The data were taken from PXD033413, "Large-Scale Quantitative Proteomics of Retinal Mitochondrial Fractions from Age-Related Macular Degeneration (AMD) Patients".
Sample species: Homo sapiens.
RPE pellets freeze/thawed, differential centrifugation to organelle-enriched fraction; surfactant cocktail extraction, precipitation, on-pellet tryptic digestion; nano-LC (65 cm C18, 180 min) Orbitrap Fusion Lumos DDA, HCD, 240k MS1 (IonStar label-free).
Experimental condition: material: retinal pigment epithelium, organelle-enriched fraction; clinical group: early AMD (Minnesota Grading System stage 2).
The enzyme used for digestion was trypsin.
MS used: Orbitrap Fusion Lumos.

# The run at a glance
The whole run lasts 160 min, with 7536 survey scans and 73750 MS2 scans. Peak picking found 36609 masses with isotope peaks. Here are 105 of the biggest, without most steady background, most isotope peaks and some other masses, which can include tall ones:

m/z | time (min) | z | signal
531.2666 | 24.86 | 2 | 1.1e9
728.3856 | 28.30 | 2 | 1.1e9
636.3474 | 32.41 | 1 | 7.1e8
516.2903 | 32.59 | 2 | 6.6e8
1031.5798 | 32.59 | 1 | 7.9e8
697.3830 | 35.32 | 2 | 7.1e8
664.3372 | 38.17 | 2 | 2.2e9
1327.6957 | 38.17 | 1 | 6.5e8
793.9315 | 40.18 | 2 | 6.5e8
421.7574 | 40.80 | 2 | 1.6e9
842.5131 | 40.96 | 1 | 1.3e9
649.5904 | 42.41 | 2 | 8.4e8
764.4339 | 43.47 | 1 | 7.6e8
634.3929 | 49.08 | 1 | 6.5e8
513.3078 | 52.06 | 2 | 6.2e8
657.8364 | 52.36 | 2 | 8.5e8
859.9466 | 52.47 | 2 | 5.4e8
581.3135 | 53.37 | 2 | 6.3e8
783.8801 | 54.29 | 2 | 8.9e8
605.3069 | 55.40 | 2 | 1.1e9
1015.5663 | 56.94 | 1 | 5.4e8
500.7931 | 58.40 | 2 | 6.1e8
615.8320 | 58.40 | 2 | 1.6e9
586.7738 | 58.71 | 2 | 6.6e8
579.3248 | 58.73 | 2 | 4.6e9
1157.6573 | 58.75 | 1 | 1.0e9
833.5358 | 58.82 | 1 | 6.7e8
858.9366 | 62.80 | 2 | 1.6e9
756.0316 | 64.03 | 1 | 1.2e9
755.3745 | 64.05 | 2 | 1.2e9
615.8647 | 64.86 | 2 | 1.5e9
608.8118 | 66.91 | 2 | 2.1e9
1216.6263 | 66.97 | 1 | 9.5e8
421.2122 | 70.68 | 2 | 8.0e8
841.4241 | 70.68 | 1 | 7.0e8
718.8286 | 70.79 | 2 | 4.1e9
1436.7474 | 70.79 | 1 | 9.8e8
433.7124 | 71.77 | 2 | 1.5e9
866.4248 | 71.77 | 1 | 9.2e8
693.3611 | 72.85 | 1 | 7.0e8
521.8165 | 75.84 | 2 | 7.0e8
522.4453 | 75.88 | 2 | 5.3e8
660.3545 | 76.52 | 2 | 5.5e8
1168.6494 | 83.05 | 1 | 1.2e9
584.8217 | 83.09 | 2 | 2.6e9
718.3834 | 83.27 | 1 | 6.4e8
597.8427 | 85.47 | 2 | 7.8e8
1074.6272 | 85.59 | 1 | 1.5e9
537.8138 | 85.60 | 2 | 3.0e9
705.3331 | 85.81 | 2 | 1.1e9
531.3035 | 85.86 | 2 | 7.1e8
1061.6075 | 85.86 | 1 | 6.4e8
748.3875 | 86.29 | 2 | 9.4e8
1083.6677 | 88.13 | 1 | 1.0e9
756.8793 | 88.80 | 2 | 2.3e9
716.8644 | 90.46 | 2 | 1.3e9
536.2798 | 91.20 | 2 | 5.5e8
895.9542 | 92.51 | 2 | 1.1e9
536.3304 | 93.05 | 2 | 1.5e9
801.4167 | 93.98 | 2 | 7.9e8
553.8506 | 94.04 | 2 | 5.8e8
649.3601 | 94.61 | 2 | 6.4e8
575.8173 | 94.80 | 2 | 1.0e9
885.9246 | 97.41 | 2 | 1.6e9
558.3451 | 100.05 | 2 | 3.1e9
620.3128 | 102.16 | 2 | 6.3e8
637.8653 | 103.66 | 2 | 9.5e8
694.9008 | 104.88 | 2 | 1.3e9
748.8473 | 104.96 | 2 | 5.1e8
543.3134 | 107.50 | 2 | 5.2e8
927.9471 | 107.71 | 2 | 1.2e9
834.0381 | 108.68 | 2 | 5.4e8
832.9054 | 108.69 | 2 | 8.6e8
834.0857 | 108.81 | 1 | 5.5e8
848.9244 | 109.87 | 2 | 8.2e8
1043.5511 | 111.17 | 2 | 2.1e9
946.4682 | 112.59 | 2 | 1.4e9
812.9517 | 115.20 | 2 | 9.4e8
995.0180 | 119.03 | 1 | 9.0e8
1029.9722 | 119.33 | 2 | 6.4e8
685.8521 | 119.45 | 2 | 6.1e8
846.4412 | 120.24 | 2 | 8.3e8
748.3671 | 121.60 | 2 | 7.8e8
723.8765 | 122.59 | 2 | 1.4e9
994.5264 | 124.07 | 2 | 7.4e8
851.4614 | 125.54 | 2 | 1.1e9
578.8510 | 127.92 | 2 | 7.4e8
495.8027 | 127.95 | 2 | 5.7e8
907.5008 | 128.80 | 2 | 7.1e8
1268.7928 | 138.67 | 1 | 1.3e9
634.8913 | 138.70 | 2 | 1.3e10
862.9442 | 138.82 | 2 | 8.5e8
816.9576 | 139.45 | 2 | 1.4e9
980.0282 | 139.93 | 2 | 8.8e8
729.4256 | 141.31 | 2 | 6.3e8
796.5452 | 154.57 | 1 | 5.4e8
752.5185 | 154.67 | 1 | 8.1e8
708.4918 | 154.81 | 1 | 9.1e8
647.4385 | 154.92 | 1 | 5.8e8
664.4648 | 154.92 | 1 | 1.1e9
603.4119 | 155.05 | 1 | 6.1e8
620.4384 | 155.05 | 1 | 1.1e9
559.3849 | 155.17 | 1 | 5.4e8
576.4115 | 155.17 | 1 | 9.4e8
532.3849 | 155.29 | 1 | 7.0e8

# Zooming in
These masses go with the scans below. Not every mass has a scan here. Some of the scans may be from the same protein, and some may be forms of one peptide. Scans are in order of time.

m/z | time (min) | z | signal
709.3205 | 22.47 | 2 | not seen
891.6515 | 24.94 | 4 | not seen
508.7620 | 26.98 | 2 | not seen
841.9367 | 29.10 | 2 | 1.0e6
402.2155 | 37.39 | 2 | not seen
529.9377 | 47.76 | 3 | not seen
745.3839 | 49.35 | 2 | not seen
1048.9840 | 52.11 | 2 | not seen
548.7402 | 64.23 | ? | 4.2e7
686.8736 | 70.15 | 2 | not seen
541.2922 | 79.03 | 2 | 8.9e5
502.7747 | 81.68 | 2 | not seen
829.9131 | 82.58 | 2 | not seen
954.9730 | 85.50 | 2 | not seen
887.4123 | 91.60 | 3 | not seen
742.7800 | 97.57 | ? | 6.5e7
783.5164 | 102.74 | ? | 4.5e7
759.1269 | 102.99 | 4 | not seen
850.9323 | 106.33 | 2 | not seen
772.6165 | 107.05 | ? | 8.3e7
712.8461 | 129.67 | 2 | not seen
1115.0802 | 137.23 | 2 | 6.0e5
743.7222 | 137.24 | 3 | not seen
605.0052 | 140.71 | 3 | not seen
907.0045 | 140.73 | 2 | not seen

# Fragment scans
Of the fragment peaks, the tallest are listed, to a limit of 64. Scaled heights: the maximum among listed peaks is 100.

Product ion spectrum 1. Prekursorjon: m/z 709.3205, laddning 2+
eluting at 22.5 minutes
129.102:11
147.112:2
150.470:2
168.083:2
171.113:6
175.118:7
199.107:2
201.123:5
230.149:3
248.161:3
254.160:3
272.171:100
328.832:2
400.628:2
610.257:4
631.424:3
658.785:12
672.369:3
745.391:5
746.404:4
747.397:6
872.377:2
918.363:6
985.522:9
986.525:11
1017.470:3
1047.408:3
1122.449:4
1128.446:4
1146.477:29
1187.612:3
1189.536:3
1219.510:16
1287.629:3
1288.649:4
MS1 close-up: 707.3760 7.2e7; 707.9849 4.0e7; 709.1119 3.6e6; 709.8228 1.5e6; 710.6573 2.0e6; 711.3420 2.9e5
Fragment ions: 175.12 [y1 +R], 272.17 [y2 +P], 1017.47 [y8], 1189.54 [y10 +GD], 1146.48 [b10], 254.16 [y2-H2O], 1128.45 [b10-H2O], 201.12 [a2]
Possible identities: {"VEGDNC(+57.02)EVKDPR": "fairly confident, 90%"}

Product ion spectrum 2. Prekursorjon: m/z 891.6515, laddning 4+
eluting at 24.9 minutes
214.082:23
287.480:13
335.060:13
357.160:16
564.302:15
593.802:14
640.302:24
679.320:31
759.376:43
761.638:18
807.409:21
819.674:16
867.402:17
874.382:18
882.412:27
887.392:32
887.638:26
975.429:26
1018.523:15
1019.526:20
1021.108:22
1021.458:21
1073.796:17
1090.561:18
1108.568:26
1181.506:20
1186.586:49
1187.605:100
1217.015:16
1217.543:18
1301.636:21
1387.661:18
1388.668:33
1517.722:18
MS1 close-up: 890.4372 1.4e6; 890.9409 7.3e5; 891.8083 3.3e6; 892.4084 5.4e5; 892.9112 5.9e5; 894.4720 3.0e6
Fragment ions: 679.32 [y6], 807.41 [y7 +K], 1108.57 [y10 +STI], 867.40 [y15²⁺], 1181.51 [y20²⁺], 1217.02 [y21²⁺ +A], 975.43 [y26³⁺], 1021.11 [y27³⁺ +H], 1073.80 [y29³⁺ +SA], 640.30 [b7], 1090.56 [y10-H2O], 214.08 [b3-H2O], 887.39 [parent-NH3⁴⁺], 887.64 [parent-NH3⁴⁺ isotope]
Possible identities: {"GSSLSAHGPEAHATETHC(+57.02)HETEESTIKDSTTQK": "fairly confident, 90%"}

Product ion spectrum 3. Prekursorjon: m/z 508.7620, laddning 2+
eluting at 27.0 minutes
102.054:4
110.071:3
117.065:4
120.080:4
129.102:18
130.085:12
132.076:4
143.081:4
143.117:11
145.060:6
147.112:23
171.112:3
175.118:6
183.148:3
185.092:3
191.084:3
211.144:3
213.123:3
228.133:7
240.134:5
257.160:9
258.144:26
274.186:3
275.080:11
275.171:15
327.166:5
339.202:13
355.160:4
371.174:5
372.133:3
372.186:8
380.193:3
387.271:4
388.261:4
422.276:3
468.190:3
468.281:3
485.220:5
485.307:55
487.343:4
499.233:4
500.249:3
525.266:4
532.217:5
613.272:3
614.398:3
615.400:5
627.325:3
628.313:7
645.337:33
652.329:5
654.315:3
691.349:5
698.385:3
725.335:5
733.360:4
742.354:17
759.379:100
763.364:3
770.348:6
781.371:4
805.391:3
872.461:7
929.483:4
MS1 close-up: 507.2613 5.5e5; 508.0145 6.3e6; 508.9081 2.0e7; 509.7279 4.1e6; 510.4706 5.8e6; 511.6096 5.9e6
Fragment ions: 147.11 [y1 +K], 275.17 [y2 +Q], 485.31 [y4 +PI], 645.34 [y5 +C(+57.02)], 759.38 [y6 +N], 380.19 [y6²⁺], 872.46 [y7 +I], 929.48 [y8 +G], 145.06 [b2 +SG], 258.14 [b3 +I], 372.19 [b4 +N], 532.22 [b5 +C(+57.02)], 742.35 [b7 +PI], 129.10 [y1-H2O], 130.09 [y1-NH3], 257.16 [y2-H2O], 468.28 [y4-NH3], 628.31 [y5-NH3], 240.13 [b3-H2O], 355.16 [b4-NH3], 117.07 [a2], 500.25 [parent-NH3²⁺], 143.12 [int GI-CO], 171.11 [int GI], 183.15 [int PI-CO], 211.14 [int PI], 228.13 [int IN], 275.08 [int NC(+57.02)], 339.20 [int PIQ], 371.17 [int C(+57.02)PI], 372.13 [int NC(+57.02)P], 499.23 [int C(+57.02)PIQ]
Possible identities: {"SGINC(+57.02)PIQK": "confident, 99%"}

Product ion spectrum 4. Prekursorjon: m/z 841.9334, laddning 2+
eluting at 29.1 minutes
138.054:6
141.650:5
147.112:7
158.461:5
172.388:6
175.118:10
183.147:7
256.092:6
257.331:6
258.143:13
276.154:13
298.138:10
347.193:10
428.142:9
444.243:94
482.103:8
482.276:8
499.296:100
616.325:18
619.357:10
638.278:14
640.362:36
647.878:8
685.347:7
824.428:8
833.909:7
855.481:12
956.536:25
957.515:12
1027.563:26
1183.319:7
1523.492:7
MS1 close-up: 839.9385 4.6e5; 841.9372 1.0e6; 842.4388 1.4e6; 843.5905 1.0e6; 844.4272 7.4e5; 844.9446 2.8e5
Fragment ions: 147.11 [y1 +K], 276.15 [y2 +E], 347.19 [y3 +A], 444.24 [y4 +P], 640.36 [y6 +PV], 855.48 [y8 +SK], 956.54 [y9 +T], 1027.56 [y10 +A], 619.36 [y12²⁺ +PL], 258.14 [y2-H2O], 256.09 [b3-H2O], 428.14 [b5-H2O], 638.28 [b7-H2O], 298.14 [int PAE]
Possible identities: {"EGSDGPLATSKPVPAEK": "confident, 99%"}

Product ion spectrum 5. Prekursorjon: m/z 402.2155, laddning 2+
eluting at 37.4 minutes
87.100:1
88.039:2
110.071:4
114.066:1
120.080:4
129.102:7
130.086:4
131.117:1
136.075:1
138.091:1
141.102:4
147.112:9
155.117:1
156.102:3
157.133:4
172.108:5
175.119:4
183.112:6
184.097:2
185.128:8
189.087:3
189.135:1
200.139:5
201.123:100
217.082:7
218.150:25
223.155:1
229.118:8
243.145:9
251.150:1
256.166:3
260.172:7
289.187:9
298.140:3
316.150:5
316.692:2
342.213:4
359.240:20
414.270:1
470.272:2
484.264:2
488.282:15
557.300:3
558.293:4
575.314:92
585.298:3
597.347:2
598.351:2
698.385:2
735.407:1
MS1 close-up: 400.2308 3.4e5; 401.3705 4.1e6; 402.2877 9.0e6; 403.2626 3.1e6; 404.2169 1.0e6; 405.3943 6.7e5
Fragment ions: 175.12 [y1 +R], 359.24 [y3 +AL], 488.28 [y4 +E], 575.31 [y5 +S], 229.12 [b2 +DL], 316.15 [b3 +S], 342.21 [y3-NH3], 470.27 [y4-H2O], 557.30 [y5-H2O], 558.29 [y5-NH3], 298.14 [b3-H2O], 88.04 [a1], 201.12 [a2], 157.13 [int AL-CO], 185.13 [int AL], 189.09 [int SE-CO], 217.08 [int SE]
Possible identities: {"DLSEALR": "fairly confident, 95%"}

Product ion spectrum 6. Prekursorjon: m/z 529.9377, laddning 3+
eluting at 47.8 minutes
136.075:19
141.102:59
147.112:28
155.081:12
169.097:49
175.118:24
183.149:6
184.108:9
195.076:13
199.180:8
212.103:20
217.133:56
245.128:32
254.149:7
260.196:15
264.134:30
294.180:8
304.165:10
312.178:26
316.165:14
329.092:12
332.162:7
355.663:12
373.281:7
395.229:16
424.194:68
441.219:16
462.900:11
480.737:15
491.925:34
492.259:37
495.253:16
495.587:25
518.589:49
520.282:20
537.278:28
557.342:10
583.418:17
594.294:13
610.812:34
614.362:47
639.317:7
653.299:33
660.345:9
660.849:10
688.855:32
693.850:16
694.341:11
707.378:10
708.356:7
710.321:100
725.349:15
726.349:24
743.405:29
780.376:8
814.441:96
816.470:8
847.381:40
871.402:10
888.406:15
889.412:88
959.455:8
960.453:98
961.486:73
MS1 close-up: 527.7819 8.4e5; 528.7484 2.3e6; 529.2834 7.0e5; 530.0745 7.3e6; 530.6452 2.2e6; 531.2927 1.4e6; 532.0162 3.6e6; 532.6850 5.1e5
Fragment ions: 175.12 [y1 +R], 312.18 [y2 +H], 441.22 [y3 +E], 653.30 [y5 +PD], 710.32 [y6 +G], 355.66 [y6²⁺], 847.38 [y7 +H], 424.19 [y7²⁺], 480.74 [y8²⁺ +I], 537.28 [y9²⁺ +L], 610.81 [y10²⁺ +F], 660.35 [y11²⁺ +V], 688.86 [y12²⁺ +G], 491.93 [y13³⁺ +P], 212.10 [b2 +NP], 195.08 [b2-NH3], 184.11 [a2], 254.15 [int PGV], 304.17 [int GVF], 492.26 [y13³⁺ isotope], 660.85 [y11²⁺ isotope]
Possible identities: {"NPGVFLIHGPDEHR": "confident, 99%"}

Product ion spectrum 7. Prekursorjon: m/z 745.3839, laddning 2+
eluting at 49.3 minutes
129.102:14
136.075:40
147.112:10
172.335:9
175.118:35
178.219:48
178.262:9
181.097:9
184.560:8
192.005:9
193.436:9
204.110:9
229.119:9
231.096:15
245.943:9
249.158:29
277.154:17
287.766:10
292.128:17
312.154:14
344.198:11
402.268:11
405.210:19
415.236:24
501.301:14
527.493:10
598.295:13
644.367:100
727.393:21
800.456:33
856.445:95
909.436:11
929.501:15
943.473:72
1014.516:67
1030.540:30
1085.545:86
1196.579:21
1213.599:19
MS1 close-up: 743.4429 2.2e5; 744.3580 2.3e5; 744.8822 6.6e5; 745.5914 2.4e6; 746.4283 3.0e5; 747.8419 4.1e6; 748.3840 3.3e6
Fragment ions: 175.12 [y1 +R], 644.37 [y6], 856.45 [y8 +PD], 943.47 [y9 +S], 1014.52 [y10 +A], 1085.55 [y11 +A], 1213.60 [y12 +Q], 277.15 [b2 +IY], 405.21 [b3 +Q], 1196.58 [y12-NH3], 598.30 [y12-H2O²⁺], 249.16 [a2], 292.13 [int YQ], 136.08 [imm(Y)]
Possible identities: {"IYQAASPDEGALVR": "confident, 99%"}

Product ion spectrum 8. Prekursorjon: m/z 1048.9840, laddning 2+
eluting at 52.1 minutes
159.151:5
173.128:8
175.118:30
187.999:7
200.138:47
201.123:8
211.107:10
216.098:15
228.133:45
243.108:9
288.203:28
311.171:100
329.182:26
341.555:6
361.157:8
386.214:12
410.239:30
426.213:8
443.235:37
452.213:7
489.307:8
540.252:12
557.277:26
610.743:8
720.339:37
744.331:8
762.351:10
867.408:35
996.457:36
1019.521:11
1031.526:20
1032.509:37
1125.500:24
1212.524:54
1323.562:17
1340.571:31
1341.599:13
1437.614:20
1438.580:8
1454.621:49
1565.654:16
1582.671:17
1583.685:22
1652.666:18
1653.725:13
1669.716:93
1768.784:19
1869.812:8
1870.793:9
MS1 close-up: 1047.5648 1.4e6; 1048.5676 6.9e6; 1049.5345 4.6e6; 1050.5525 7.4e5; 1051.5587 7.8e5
Fragment ions: 175.12 [y1 +R], 386.21 [y3 +PN], 443.24 [y4 +G], 557.28 [y5 +N], 720.34 [y6 +Y], 867.41 [y7 +F], 996.46 [y8 +E], 1125.50 [y9 +E], 1212.52 [y10 +S], 1340.57 [y11 +Q], 1454.62 [y12 +N], 1582.67 [y13 +Q], 1669.72 [y14 +S], 1768.78 [y15 +V], 1869.81 [y16 +T], 228.13 [b2 +NL], 329.18 [b3 +T], 426.21 [y4-NH3], 540.25 [y5-NH3], 1323.56 [y11-NH3], 1437.61 [y12-NH3], 1565.65 [y13-NH3], 211.11 [b2-NH3], 311.17 [b3-H2O], 410.24 [b4-H2O], 200.14 [a2], 173.13 [int TV-CO], 201.12 [int TV], 216.10 [int SQ], 243.11 [int QN], 1583.69 [y13 isotope]
Possible identities: {"NLTVSQNQSEEFYNGPNR": "confident, 99%"}

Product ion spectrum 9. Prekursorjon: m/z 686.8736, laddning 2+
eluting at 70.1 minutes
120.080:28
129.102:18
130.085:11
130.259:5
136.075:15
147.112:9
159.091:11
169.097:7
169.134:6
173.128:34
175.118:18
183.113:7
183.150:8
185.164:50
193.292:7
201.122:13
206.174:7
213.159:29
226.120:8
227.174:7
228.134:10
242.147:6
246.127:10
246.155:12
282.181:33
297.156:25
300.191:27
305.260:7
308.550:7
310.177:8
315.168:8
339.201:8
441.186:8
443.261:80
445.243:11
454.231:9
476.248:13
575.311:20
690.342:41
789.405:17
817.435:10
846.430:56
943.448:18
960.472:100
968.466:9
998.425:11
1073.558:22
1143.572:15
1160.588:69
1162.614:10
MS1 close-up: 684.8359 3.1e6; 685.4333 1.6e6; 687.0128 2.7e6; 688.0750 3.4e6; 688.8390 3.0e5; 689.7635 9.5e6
Fragment ions: 175.12 [y1 +R], 246.16 [y2 +A], 476.25 [y4 +TE], 575.31 [y5 +V], 690.34 [y6 +D], 789.41 [y7 +V], 846.43 [y8 +G], 960.47 [y9 +N], 1073.56 [y10 +I], 1160.59 [y11 +S], 213.16 [b2 +VL], 300.19 [b3 +S], 943.45 [y9-NH3], 1143.57 [y11-NH3], 282.18 [b3-H2O], 185.16 [a2], 173.13 [int LS-CO], 183.11 [int LS-H2O], 201.12 [int LS], 228.13 [int IN], 297.16 [int SIN-H2O], 315.17 [int SIN]
Possible identities: {"VLSINGVDVTEAR": "confident, 99%"}

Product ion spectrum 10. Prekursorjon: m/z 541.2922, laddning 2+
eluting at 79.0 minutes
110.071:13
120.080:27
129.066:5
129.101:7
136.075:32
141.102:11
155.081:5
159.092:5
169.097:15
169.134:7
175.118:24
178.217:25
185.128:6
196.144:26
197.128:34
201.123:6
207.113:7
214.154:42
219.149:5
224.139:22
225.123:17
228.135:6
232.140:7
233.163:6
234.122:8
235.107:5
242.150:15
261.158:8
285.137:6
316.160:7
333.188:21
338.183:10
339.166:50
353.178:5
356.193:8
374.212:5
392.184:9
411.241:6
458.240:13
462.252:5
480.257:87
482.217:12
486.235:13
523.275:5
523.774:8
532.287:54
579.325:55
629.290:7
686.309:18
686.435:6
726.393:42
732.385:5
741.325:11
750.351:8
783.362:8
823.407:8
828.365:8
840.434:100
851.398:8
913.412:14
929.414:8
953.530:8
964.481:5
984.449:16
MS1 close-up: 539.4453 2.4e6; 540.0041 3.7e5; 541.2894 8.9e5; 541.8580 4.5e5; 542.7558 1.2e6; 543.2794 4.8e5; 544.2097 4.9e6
Fragment ions: 175.12 [y1 +R], 232.14 [y2 +G], 333.19 [y3 +T], 480.26 [y4 +F], 579.33 [y5 +V], 726.39 [y6 +F], 840.43 [y7 +N], 242.15 [b2 +QL], 356.19 [b3 +N], 316.16 [y3-NH3], 823.41 [y7-NH3], 224.14 [b2-H2O], 225.12 [b2-NH3], 338.18 [b3-H2O], 339.17 [b3-NH3], 486.24 [b4-NH3], 214.15 [a2], 532.29 [parent-H2O²⁺], 228.14 [int LN], 120.08 [imm(F)]
Possible identities: {"QLNFVFTGR": "confident, 99%"}

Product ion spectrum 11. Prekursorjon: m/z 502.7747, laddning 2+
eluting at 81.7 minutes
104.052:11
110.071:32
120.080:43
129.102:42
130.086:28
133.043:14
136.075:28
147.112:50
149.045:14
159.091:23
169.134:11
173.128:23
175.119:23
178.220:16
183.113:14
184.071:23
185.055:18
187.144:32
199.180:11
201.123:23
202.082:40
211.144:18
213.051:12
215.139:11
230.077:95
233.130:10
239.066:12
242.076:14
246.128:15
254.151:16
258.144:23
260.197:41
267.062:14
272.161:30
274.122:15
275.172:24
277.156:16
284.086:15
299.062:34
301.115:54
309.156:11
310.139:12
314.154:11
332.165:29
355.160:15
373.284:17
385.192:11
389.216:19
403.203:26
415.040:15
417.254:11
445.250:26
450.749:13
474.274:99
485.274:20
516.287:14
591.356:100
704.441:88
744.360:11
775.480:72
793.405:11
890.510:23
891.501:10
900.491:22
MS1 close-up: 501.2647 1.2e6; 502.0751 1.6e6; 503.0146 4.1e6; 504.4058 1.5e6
Fragment ions: 147.11 [y1 +K], 260.20 [y2 +I], 373.28 [y3 +I], 591.36 [y5 +SM], 704.44 [y6 +L], 775.48 [y7 +A], 890.51 [y8 +D], 230.08 [b2 +ND], 301.12 [b3 +A], 129.10 [y1-H2O], 130.09 [y1-NH3], 213.05 [b2-NH3], 284.09 [b3-NH3], 202.08 [a2], 254.15 [int ALS-H2O], 272.16 [int ALS], 314.15 [int LSM-H2O], 332.17 [int LSM], 403.20 [int ALSM], 445.25 [int LSMI], 104.05 [imm(M)]
Possible identities: {"NDALSMIIK": "confident, 99%"}

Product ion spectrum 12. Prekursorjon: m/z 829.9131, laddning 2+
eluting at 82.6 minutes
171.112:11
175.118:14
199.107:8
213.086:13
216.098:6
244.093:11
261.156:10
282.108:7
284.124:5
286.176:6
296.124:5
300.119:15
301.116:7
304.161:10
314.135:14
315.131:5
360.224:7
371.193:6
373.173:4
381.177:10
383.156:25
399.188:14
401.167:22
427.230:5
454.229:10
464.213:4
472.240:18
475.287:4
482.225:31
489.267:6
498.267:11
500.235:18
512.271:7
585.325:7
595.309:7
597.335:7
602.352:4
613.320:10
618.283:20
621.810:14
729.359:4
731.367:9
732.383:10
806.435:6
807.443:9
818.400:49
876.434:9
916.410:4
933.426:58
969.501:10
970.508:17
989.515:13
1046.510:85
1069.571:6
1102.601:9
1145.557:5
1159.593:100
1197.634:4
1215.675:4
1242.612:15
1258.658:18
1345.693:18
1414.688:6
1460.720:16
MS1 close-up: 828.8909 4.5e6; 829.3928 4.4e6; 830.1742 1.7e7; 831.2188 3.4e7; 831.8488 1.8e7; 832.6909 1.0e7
Fragment ions: 175.12 [y1 +R], 304.16 [y2 +E], 618.28 [y5 +GQE], 731.37 [y6 +L], 818.40 [y7 +S], 933.43 [y8 +D], 1046.51 [y9 +I], 1159.59 [y10 +I], 1258.66 [y11 +V], 1345.69 [y12 +S], 1460.72 [y13 +D], 199.11 [b2 +TP], 314.14 [b3 +D], 401.17 [b4 +S], 500.24 [b5 +V], 613.32 [b6 +I], 296.12 [b3-H2O], 383.16 [b4-H2O], 482.23 [b5-H2O], 595.31 [b6-H2O], 171.11 [a2], 373.17 [a4], 472.24 [a5], 585.33 [a6], 213.09 [int PD], 282.11 [int PDS-H2O], 300.12 [int PDS], 315.13 [int GQE], 399.19 [int PDSV], 512.27 [int PDSVI]
Possible identities: {"TPDSVIIDSLGQEER": "confident, 99%"}

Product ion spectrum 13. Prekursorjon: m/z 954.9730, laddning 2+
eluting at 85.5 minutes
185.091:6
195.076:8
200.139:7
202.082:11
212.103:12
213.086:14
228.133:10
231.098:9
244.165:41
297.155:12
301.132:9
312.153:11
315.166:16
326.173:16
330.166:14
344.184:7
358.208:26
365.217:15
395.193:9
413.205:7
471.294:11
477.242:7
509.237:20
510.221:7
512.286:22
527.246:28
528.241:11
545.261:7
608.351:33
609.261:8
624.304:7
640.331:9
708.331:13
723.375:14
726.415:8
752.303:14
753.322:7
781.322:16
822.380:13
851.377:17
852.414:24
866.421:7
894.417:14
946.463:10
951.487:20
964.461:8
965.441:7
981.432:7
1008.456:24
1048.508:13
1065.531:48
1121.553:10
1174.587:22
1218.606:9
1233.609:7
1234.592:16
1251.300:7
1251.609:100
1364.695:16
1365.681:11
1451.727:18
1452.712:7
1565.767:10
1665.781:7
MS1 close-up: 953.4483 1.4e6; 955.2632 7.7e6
Fragment ions: 244.17 [y2 +PK], 358.21 [y3 +N], 471.29 [y4 +I], 608.35 [y5 +H], 723.38 [y6 +D], 852.41 [y7 +E], 951.49 [y8 +V], 1065.53 [y9 +N], 1251.61 [y10 +W], 1364.70 [y11 +I], 1451.73 [y12 +S], 1565.77 [y13 +N], 231.10 [b2 +ET], 344.18 [b3 +L], 545.26 [b5 +NS], 1665.78 [b14], 1048.51 [y9-NH3], 1233.61 [y10-H2O], 1234.59 [y10-NH3], 213.09 [b2-H2O], 326.17 [b3-H2O], 527.25 [b5-H2O], 640.33 [b6-H2O], 946.46 [parent-NH3²⁺], 200.14 [int LN-CO], 202.08 [int NS], 212.10 [int NP], 228.13 [int LN], 297.16 [int LNS-H2O], 301.13 [int WN], 315.17 [int LNS]
Possible identities: {"ETLNSIWNVEDHINPK": "confident, 99%"}
Likely co-fragmented peptide: FSPNSSNPIIVSC(+57.02)GWDK [z=2] - 752.30 [y6], 851.38 [y7], 964.46 [y8], 1174.59 [y10]

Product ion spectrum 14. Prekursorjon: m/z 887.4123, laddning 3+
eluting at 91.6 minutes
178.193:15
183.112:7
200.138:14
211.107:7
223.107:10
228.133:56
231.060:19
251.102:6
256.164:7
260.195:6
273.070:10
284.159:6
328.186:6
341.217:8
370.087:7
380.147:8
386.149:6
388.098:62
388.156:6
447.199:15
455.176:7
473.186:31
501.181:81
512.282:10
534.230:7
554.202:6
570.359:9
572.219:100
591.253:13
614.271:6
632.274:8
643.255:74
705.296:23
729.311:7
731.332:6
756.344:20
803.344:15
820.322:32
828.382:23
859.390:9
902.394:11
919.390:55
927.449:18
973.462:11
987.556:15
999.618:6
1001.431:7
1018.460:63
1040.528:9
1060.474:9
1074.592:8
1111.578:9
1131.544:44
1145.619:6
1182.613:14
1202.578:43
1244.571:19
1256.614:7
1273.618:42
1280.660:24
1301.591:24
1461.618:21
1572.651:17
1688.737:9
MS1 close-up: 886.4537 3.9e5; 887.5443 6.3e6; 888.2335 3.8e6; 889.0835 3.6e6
Fragment ions: 260.20 [y2 +LK], 512.28 [y4 +HD], 803.34 [y6 +C(+57.02)M], 973.46 [y8 +AV], 1060.47 [y9 +S], 1244.57 [y11 +PS], 1301.59 [y12 +G], 1461.62 [y13 +C(+57.02)], 1688.74 [y15 +VQ], 228.13 [b2 +IN], 341.22 [b3 +I], 859.39 [b8], 614.27 [y11-NH3²⁺], 1572.65 [y14-NH3], 211.11 [b2-NH3], 200.14 [a2]
Possible identities: {"INIC(+57.02)GSVDIVQC(+57.02)GPSSAVC(+57.02)MHDLK": "confident, 99%"}

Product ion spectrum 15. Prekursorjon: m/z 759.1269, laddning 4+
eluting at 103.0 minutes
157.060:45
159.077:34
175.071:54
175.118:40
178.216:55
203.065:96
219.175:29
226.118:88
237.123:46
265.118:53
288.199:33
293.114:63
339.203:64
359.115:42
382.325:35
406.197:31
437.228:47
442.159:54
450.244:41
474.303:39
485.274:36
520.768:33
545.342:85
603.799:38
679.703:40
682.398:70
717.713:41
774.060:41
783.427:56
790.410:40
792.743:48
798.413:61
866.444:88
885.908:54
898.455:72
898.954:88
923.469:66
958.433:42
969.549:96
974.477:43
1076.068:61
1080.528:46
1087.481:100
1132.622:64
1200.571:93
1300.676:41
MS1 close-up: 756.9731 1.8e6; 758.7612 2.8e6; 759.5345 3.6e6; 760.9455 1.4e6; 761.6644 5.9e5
Fragment ions: 175.12 [y1 +R], 288.20 [y2 +L], 474.30 [y4 +SV], 545.34 [y5 +A], 682.40 [y6 +H], 969.55 [y9 +SSL], 485.27 [y9²⁺], 783.43 [y14²⁺], 1076.07 [y19²⁺], 717.71 [y19³⁺], 1132.62 [y20²⁺ +L], 798.41 [y21³⁺ +E], 203.07 [b2 +SD], 359.12 [b4-H2O], 175.07 [a2], 406.20 [int YEL]
Possible identities: {"SDSSTYELDTIQQHQAFLSSLHASVLR": "fairly confident, 90%"}

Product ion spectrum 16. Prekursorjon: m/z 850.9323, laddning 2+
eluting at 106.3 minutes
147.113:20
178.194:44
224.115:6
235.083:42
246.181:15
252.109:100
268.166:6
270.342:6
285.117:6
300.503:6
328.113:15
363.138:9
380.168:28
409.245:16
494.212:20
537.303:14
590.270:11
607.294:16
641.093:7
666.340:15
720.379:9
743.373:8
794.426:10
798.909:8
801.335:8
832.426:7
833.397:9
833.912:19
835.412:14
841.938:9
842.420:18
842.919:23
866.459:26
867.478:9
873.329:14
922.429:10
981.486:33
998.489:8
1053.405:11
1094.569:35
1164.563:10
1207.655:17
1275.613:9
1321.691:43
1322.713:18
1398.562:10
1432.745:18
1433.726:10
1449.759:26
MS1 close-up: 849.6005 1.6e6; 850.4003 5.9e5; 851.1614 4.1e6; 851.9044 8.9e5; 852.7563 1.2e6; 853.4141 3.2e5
Fragment ions: 147.11 [y1 +K], 246.18 [y2 +V], 409.25 [y3 +Y], 537.30 [y4 +Q], 666.34 [y5 +E], 866.46 [y7 +SL], 981.49 [y8 +D], 1094.57 [y9 +L], 1207.66 [y10 +L], 1321.69 [y11 +N], 1449.76 [y12 +Q], 252.11 [b2 +NH], 380.17 [b3 +Q], 494.21 [b4 +N], 607.29 [b5 +L], 720.38 [b6 +L], 835.41 [b7 +D], 922.43 [b8 +S], 1164.56 [b10 +LE], 1432.75 [y12-NH3], 235.08 [b2-NH3], 363.14 [b3-NH3], 590.27 [b5-NH3], 224.12 [a2], 842.42 [parent-NH3²⁺], 842.92 [parent-NH3²⁺ isotope]
Possible identities: {"NHQNLLDSLEQYVK": "confident, 99%"}

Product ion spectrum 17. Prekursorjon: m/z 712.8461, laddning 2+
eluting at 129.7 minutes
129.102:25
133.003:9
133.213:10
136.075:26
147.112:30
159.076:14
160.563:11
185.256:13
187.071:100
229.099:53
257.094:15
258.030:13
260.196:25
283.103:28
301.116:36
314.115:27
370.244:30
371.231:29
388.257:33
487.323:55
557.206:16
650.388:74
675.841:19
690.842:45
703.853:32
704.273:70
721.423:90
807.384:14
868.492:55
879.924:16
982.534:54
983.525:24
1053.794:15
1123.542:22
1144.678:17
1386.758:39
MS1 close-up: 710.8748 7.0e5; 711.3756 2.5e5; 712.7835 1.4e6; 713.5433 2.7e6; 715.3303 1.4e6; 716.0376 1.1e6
Fragment ions: 147.11 [y1 +K], 260.20 [y2 +I], 388.26 [y3 +Q], 487.32 [y4 +V], 650.39 [y5 +Y], 721.42 [y6 +A], 868.49 [y7 +F], 982.53 [y8 +N], 257.09 [b2 +C(+39.99)I], 314.12 [b3 +G], 557.21 [b5 +EN], 704.27 [b6 +F], 129.10 [y1-H2O], 370.24 [y3-H2O], 371.23 [y3-NH3], 229.10 [a2], 703.85 [parent-H2O²⁺], 159.08 [int GE-CO], 187.07 [int GE], 283.10 [int GEN-H2O], 301.12 [int GEN], 136.08 [imm(Y)]
Possible identities: {"C(+39.99)IGENFAYVQIK": "leaning, 75%", "something unlisted": "doubtful, 25%"}

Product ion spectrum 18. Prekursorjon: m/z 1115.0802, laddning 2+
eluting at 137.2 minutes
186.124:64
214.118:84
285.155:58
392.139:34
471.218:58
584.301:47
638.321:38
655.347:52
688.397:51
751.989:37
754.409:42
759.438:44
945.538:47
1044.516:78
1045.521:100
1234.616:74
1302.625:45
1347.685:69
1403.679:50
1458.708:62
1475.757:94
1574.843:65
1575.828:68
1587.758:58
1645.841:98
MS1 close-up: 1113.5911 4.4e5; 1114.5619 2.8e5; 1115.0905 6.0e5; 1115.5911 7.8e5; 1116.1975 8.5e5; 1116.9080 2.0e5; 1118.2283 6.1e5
Fragment ions: 688.40 [y6], 759.44 [y7 +A], 945.54 [y9 +SV], 1234.62 [y11 +C(+57.02)E], 1347.69 [y12 +L], 1475.76 [y13 +Q], 1574.84 [y14 +V], 1645.84 [y15 +A], 214.12 [b2 +NV], 285.16 [b3 +A], 471.22 [b5 +AD], 584.30 [b6 +I], 655.35 [b7 +A], 754.41 [b8 +V], 1458.71 [y13-NH3], 638.32 [b7-NH3], 186.12 [a2]
Possible identities: {"NVAADIAVQLC(+57.02)ESVANKLEGK": "confident, 99%"}

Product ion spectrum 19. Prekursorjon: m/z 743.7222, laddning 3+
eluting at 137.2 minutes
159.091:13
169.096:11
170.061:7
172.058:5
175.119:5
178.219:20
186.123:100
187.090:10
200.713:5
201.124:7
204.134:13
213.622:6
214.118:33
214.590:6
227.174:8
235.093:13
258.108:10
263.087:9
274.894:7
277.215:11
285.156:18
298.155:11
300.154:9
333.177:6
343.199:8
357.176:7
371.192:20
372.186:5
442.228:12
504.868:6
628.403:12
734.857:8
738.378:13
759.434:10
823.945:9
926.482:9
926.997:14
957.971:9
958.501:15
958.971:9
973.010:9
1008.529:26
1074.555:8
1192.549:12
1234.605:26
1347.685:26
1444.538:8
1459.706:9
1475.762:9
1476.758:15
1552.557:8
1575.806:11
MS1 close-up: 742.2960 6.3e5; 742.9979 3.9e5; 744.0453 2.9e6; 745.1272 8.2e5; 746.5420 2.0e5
Same neutral mass as scan 18, in a different charge state and at about the same time. Recurring here: scan 18's b2, b3, y7, y11, y12 and y13.
Fragment ions: 204.13 [y2 +GK], 333.18 [y3 +E], 759.43 [y7], 1234.61 [y11], 1347.69 [y12 +L], 1475.76 [y13 +Q], 738.38 [y13²⁺], 973.01 [y18²⁺], 1008.53 [y19²⁺ +A], 214.12 [b2 +NV], 285.16 [b3 +A], 186.12 [a2], 258.11 [int AAD], 300.15 [int ADI], 357.18 [int VAAD], 371.19 [int AADI], 372.19 [int SVAN], 1476.76 [y13 isotope]
Possible identities: {"NVAADIAVQLC(+57.02)ESVANKLEGK": "fairly confident, 90%"}

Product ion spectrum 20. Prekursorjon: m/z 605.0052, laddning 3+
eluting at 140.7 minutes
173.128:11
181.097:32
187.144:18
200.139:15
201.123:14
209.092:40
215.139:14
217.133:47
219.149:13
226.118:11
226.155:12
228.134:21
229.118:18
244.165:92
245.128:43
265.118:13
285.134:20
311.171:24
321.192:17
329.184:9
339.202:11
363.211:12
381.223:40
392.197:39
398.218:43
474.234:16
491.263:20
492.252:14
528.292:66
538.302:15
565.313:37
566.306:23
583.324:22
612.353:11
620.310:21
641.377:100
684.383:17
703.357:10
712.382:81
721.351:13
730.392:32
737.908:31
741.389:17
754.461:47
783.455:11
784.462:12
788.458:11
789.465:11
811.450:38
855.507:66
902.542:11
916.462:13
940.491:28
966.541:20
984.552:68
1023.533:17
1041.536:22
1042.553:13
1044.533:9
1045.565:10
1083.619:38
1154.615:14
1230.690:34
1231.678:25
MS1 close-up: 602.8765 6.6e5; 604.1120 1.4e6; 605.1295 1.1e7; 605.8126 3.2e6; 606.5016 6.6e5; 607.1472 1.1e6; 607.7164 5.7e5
Fragment ions: 244.17 [y2 +PK], 381.22 [y3 +H], 528.29 [y4 +F], 641.38 [y5 +I], 321.19 [y5²⁺], 754.46 [y6 +L], 855.51 [y7 +T], 984.55 [y8 +E], 1083.62 [y9 +V], 1230.69 [y10 +F], 737.91 [y12²⁺ +PF], 226.12 [b2 +QP], 339.20 [b3 +I], 583.32 [b5 +PF], 730.39 [b6 +F], 226.16 [y2-H2O], 363.21 [y3-H2O], 966.54 [y8-H2O], 209.09 [b2-NH3], 565.31 [b5-H2O], 712.38 [b6-H2O], 811.45 [b7-H2O], 940.49 [b8-H2O], 1041.54 [b9-H2O], 1154.62 [b10-H2O], 187.14 [int TL-CO], 201.12 [int VE-CO], 215.14 [int TL], 217.13 [int PF-CO], 229.12 [int VE], 245.13 [int PF], 285.13 [int FH], 392.20 [int PFF], 398.22 [int IFH], 491.26 [int PFFV], 620.31 [int PFFVE], 721.35 [int PFFVET]
Possible identities: {"QPIPFFVETLIFHPK": "confident, 99%"}

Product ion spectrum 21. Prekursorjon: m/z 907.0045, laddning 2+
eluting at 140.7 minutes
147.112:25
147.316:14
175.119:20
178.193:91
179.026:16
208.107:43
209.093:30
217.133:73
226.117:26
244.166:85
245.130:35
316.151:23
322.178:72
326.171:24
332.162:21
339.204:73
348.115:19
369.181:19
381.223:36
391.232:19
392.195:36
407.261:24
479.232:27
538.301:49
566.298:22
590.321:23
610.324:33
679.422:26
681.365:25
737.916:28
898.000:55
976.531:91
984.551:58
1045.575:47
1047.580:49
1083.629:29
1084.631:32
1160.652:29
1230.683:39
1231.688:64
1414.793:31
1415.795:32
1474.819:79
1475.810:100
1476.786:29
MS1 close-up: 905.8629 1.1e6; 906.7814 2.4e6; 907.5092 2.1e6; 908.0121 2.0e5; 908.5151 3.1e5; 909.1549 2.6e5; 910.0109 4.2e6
Same neutral mass as scan 20, at another charge and at about the same time. Shared peaks include scan 20's b2, b3, y2, y3, y8, y9, y10 and y12²⁺.
Fragment ions: 147.11 [y1 +K], 244.17 [y2 +P], 381.22 [y3 +H], 984.55 [y8], 1083.63 [y9 +V], 1230.68 [y10 +F], 1474.82 [y12 +PF], 737.92 [y12²⁺], 226.12 [b2 +QP], 339.20 [b3 +I], 208.11 [b2-H2O], 209.09 [b2-NH3], 322.18 [b3-NH3], 566.30 [b5-NH3], 1414.79 [b12-H2O], 898.00 [parent-H2O²⁺], 217.13 [int PF-CO], 245.13 [int PF], 392.20 [int PFF], 1084.63 [y9 isotope], 1415.80 [b12-H2O isotope], 1475.81 [y12 isotope]
Possible identities: {"QPIPFFVETLIFHPK": "confident, 99%"}

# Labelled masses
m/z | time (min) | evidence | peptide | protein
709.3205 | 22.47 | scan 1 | VEGDNC(+57.02)EVKDPR | IGF2R
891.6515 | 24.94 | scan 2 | GSSLSAHGPEAHATETHC(+57.02)HETEESTIKDSTTQK | SLC16A4
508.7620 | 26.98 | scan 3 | SGINC(+57.02)PIQK | NPC2
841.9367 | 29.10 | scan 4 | EGSDGPLATSKPVPAEK | SRPRA
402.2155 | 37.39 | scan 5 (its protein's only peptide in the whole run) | DLSEALR | NLRP6 (rests on one peptide)
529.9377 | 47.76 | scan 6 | NPGVFLIHGPDEHR | MAN1A2
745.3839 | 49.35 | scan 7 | IYQAASPDEGALVR | ATP8A1
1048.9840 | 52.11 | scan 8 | NLTVSQNQSEEFYNGPNR | SLC16A4
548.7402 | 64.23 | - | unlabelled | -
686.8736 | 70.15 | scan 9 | VLSINGVDVTEAR | SCRIB
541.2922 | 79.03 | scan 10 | QLNFVFTGR | ATP8A1
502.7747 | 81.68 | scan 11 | NDALSMIIK | USP9X (or a close relative)
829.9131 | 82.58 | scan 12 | TPDSVIIDSLGQEER | ATP8A1
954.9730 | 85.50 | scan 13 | ETLNSIWNVEDHINPK | POMT2
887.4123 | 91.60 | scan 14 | INIC(+57.02)GSVDIVQC(+57.02)GPSSAVC(+57.02)MHDLK | IGF2R
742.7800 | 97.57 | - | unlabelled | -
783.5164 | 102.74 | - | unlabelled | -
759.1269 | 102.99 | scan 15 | SDSSTYELDTIQQHQAFLSSLHASVLR | PITPNM2
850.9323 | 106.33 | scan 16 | NHQNLLDSLEQYVK | USP9X
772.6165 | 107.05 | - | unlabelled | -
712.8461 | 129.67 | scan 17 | C(+39.99)IGENFAYVQIK (uncertain) | CYP51A1, if the peptide is right
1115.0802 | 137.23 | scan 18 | NVAADIAVQLC(+57.02)ESVANKLEGK | SRPRA
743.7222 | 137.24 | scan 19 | NVAADIAVQLC(+57.02)ESVANKLEGK | SRPRA
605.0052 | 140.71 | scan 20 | QPIPFFVETLIFHPK | SORCS2
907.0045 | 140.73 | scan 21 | QPIPFFVETLIFHPK | SORCS2

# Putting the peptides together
- Scans 1 and 14: 2 peptides of Cation-independent mannose-6-phosphate receptor (IGF2R, P11717). These scans cover residues 66-89 and 1222-1233 of its 2491 residues.
- Scans 2 and 8: 2 peptides of Monocarboxylate transporter 5 (SLC16A4, O15374). These scans cover residues 212-244 and 251-268 of its 487 residues.
- Scans 4, 18 and 19: 2 peptides of Signal recognition particle receptor subunit alpha (SRPRA, P08240). These scans cover residues 175-191 and 353-373 of its 638 residues.
- Scans 7, 10 and 12: 3 peptides of Phospholipid-transporting ATPase IA (ATP8A1, Q9Y2Q0). These scans cover residues 500-513 and 517-540 of its 1164 residues.
- Scans 11 and 16: 2 peptides of Ubiquitin carboxyl-terminal hydrolase 9X (USP9X, Q93008). These scans cover residues 304-312 and 1746-1759 of its 2554 residues. 1 of the peptides could also come from a close relative.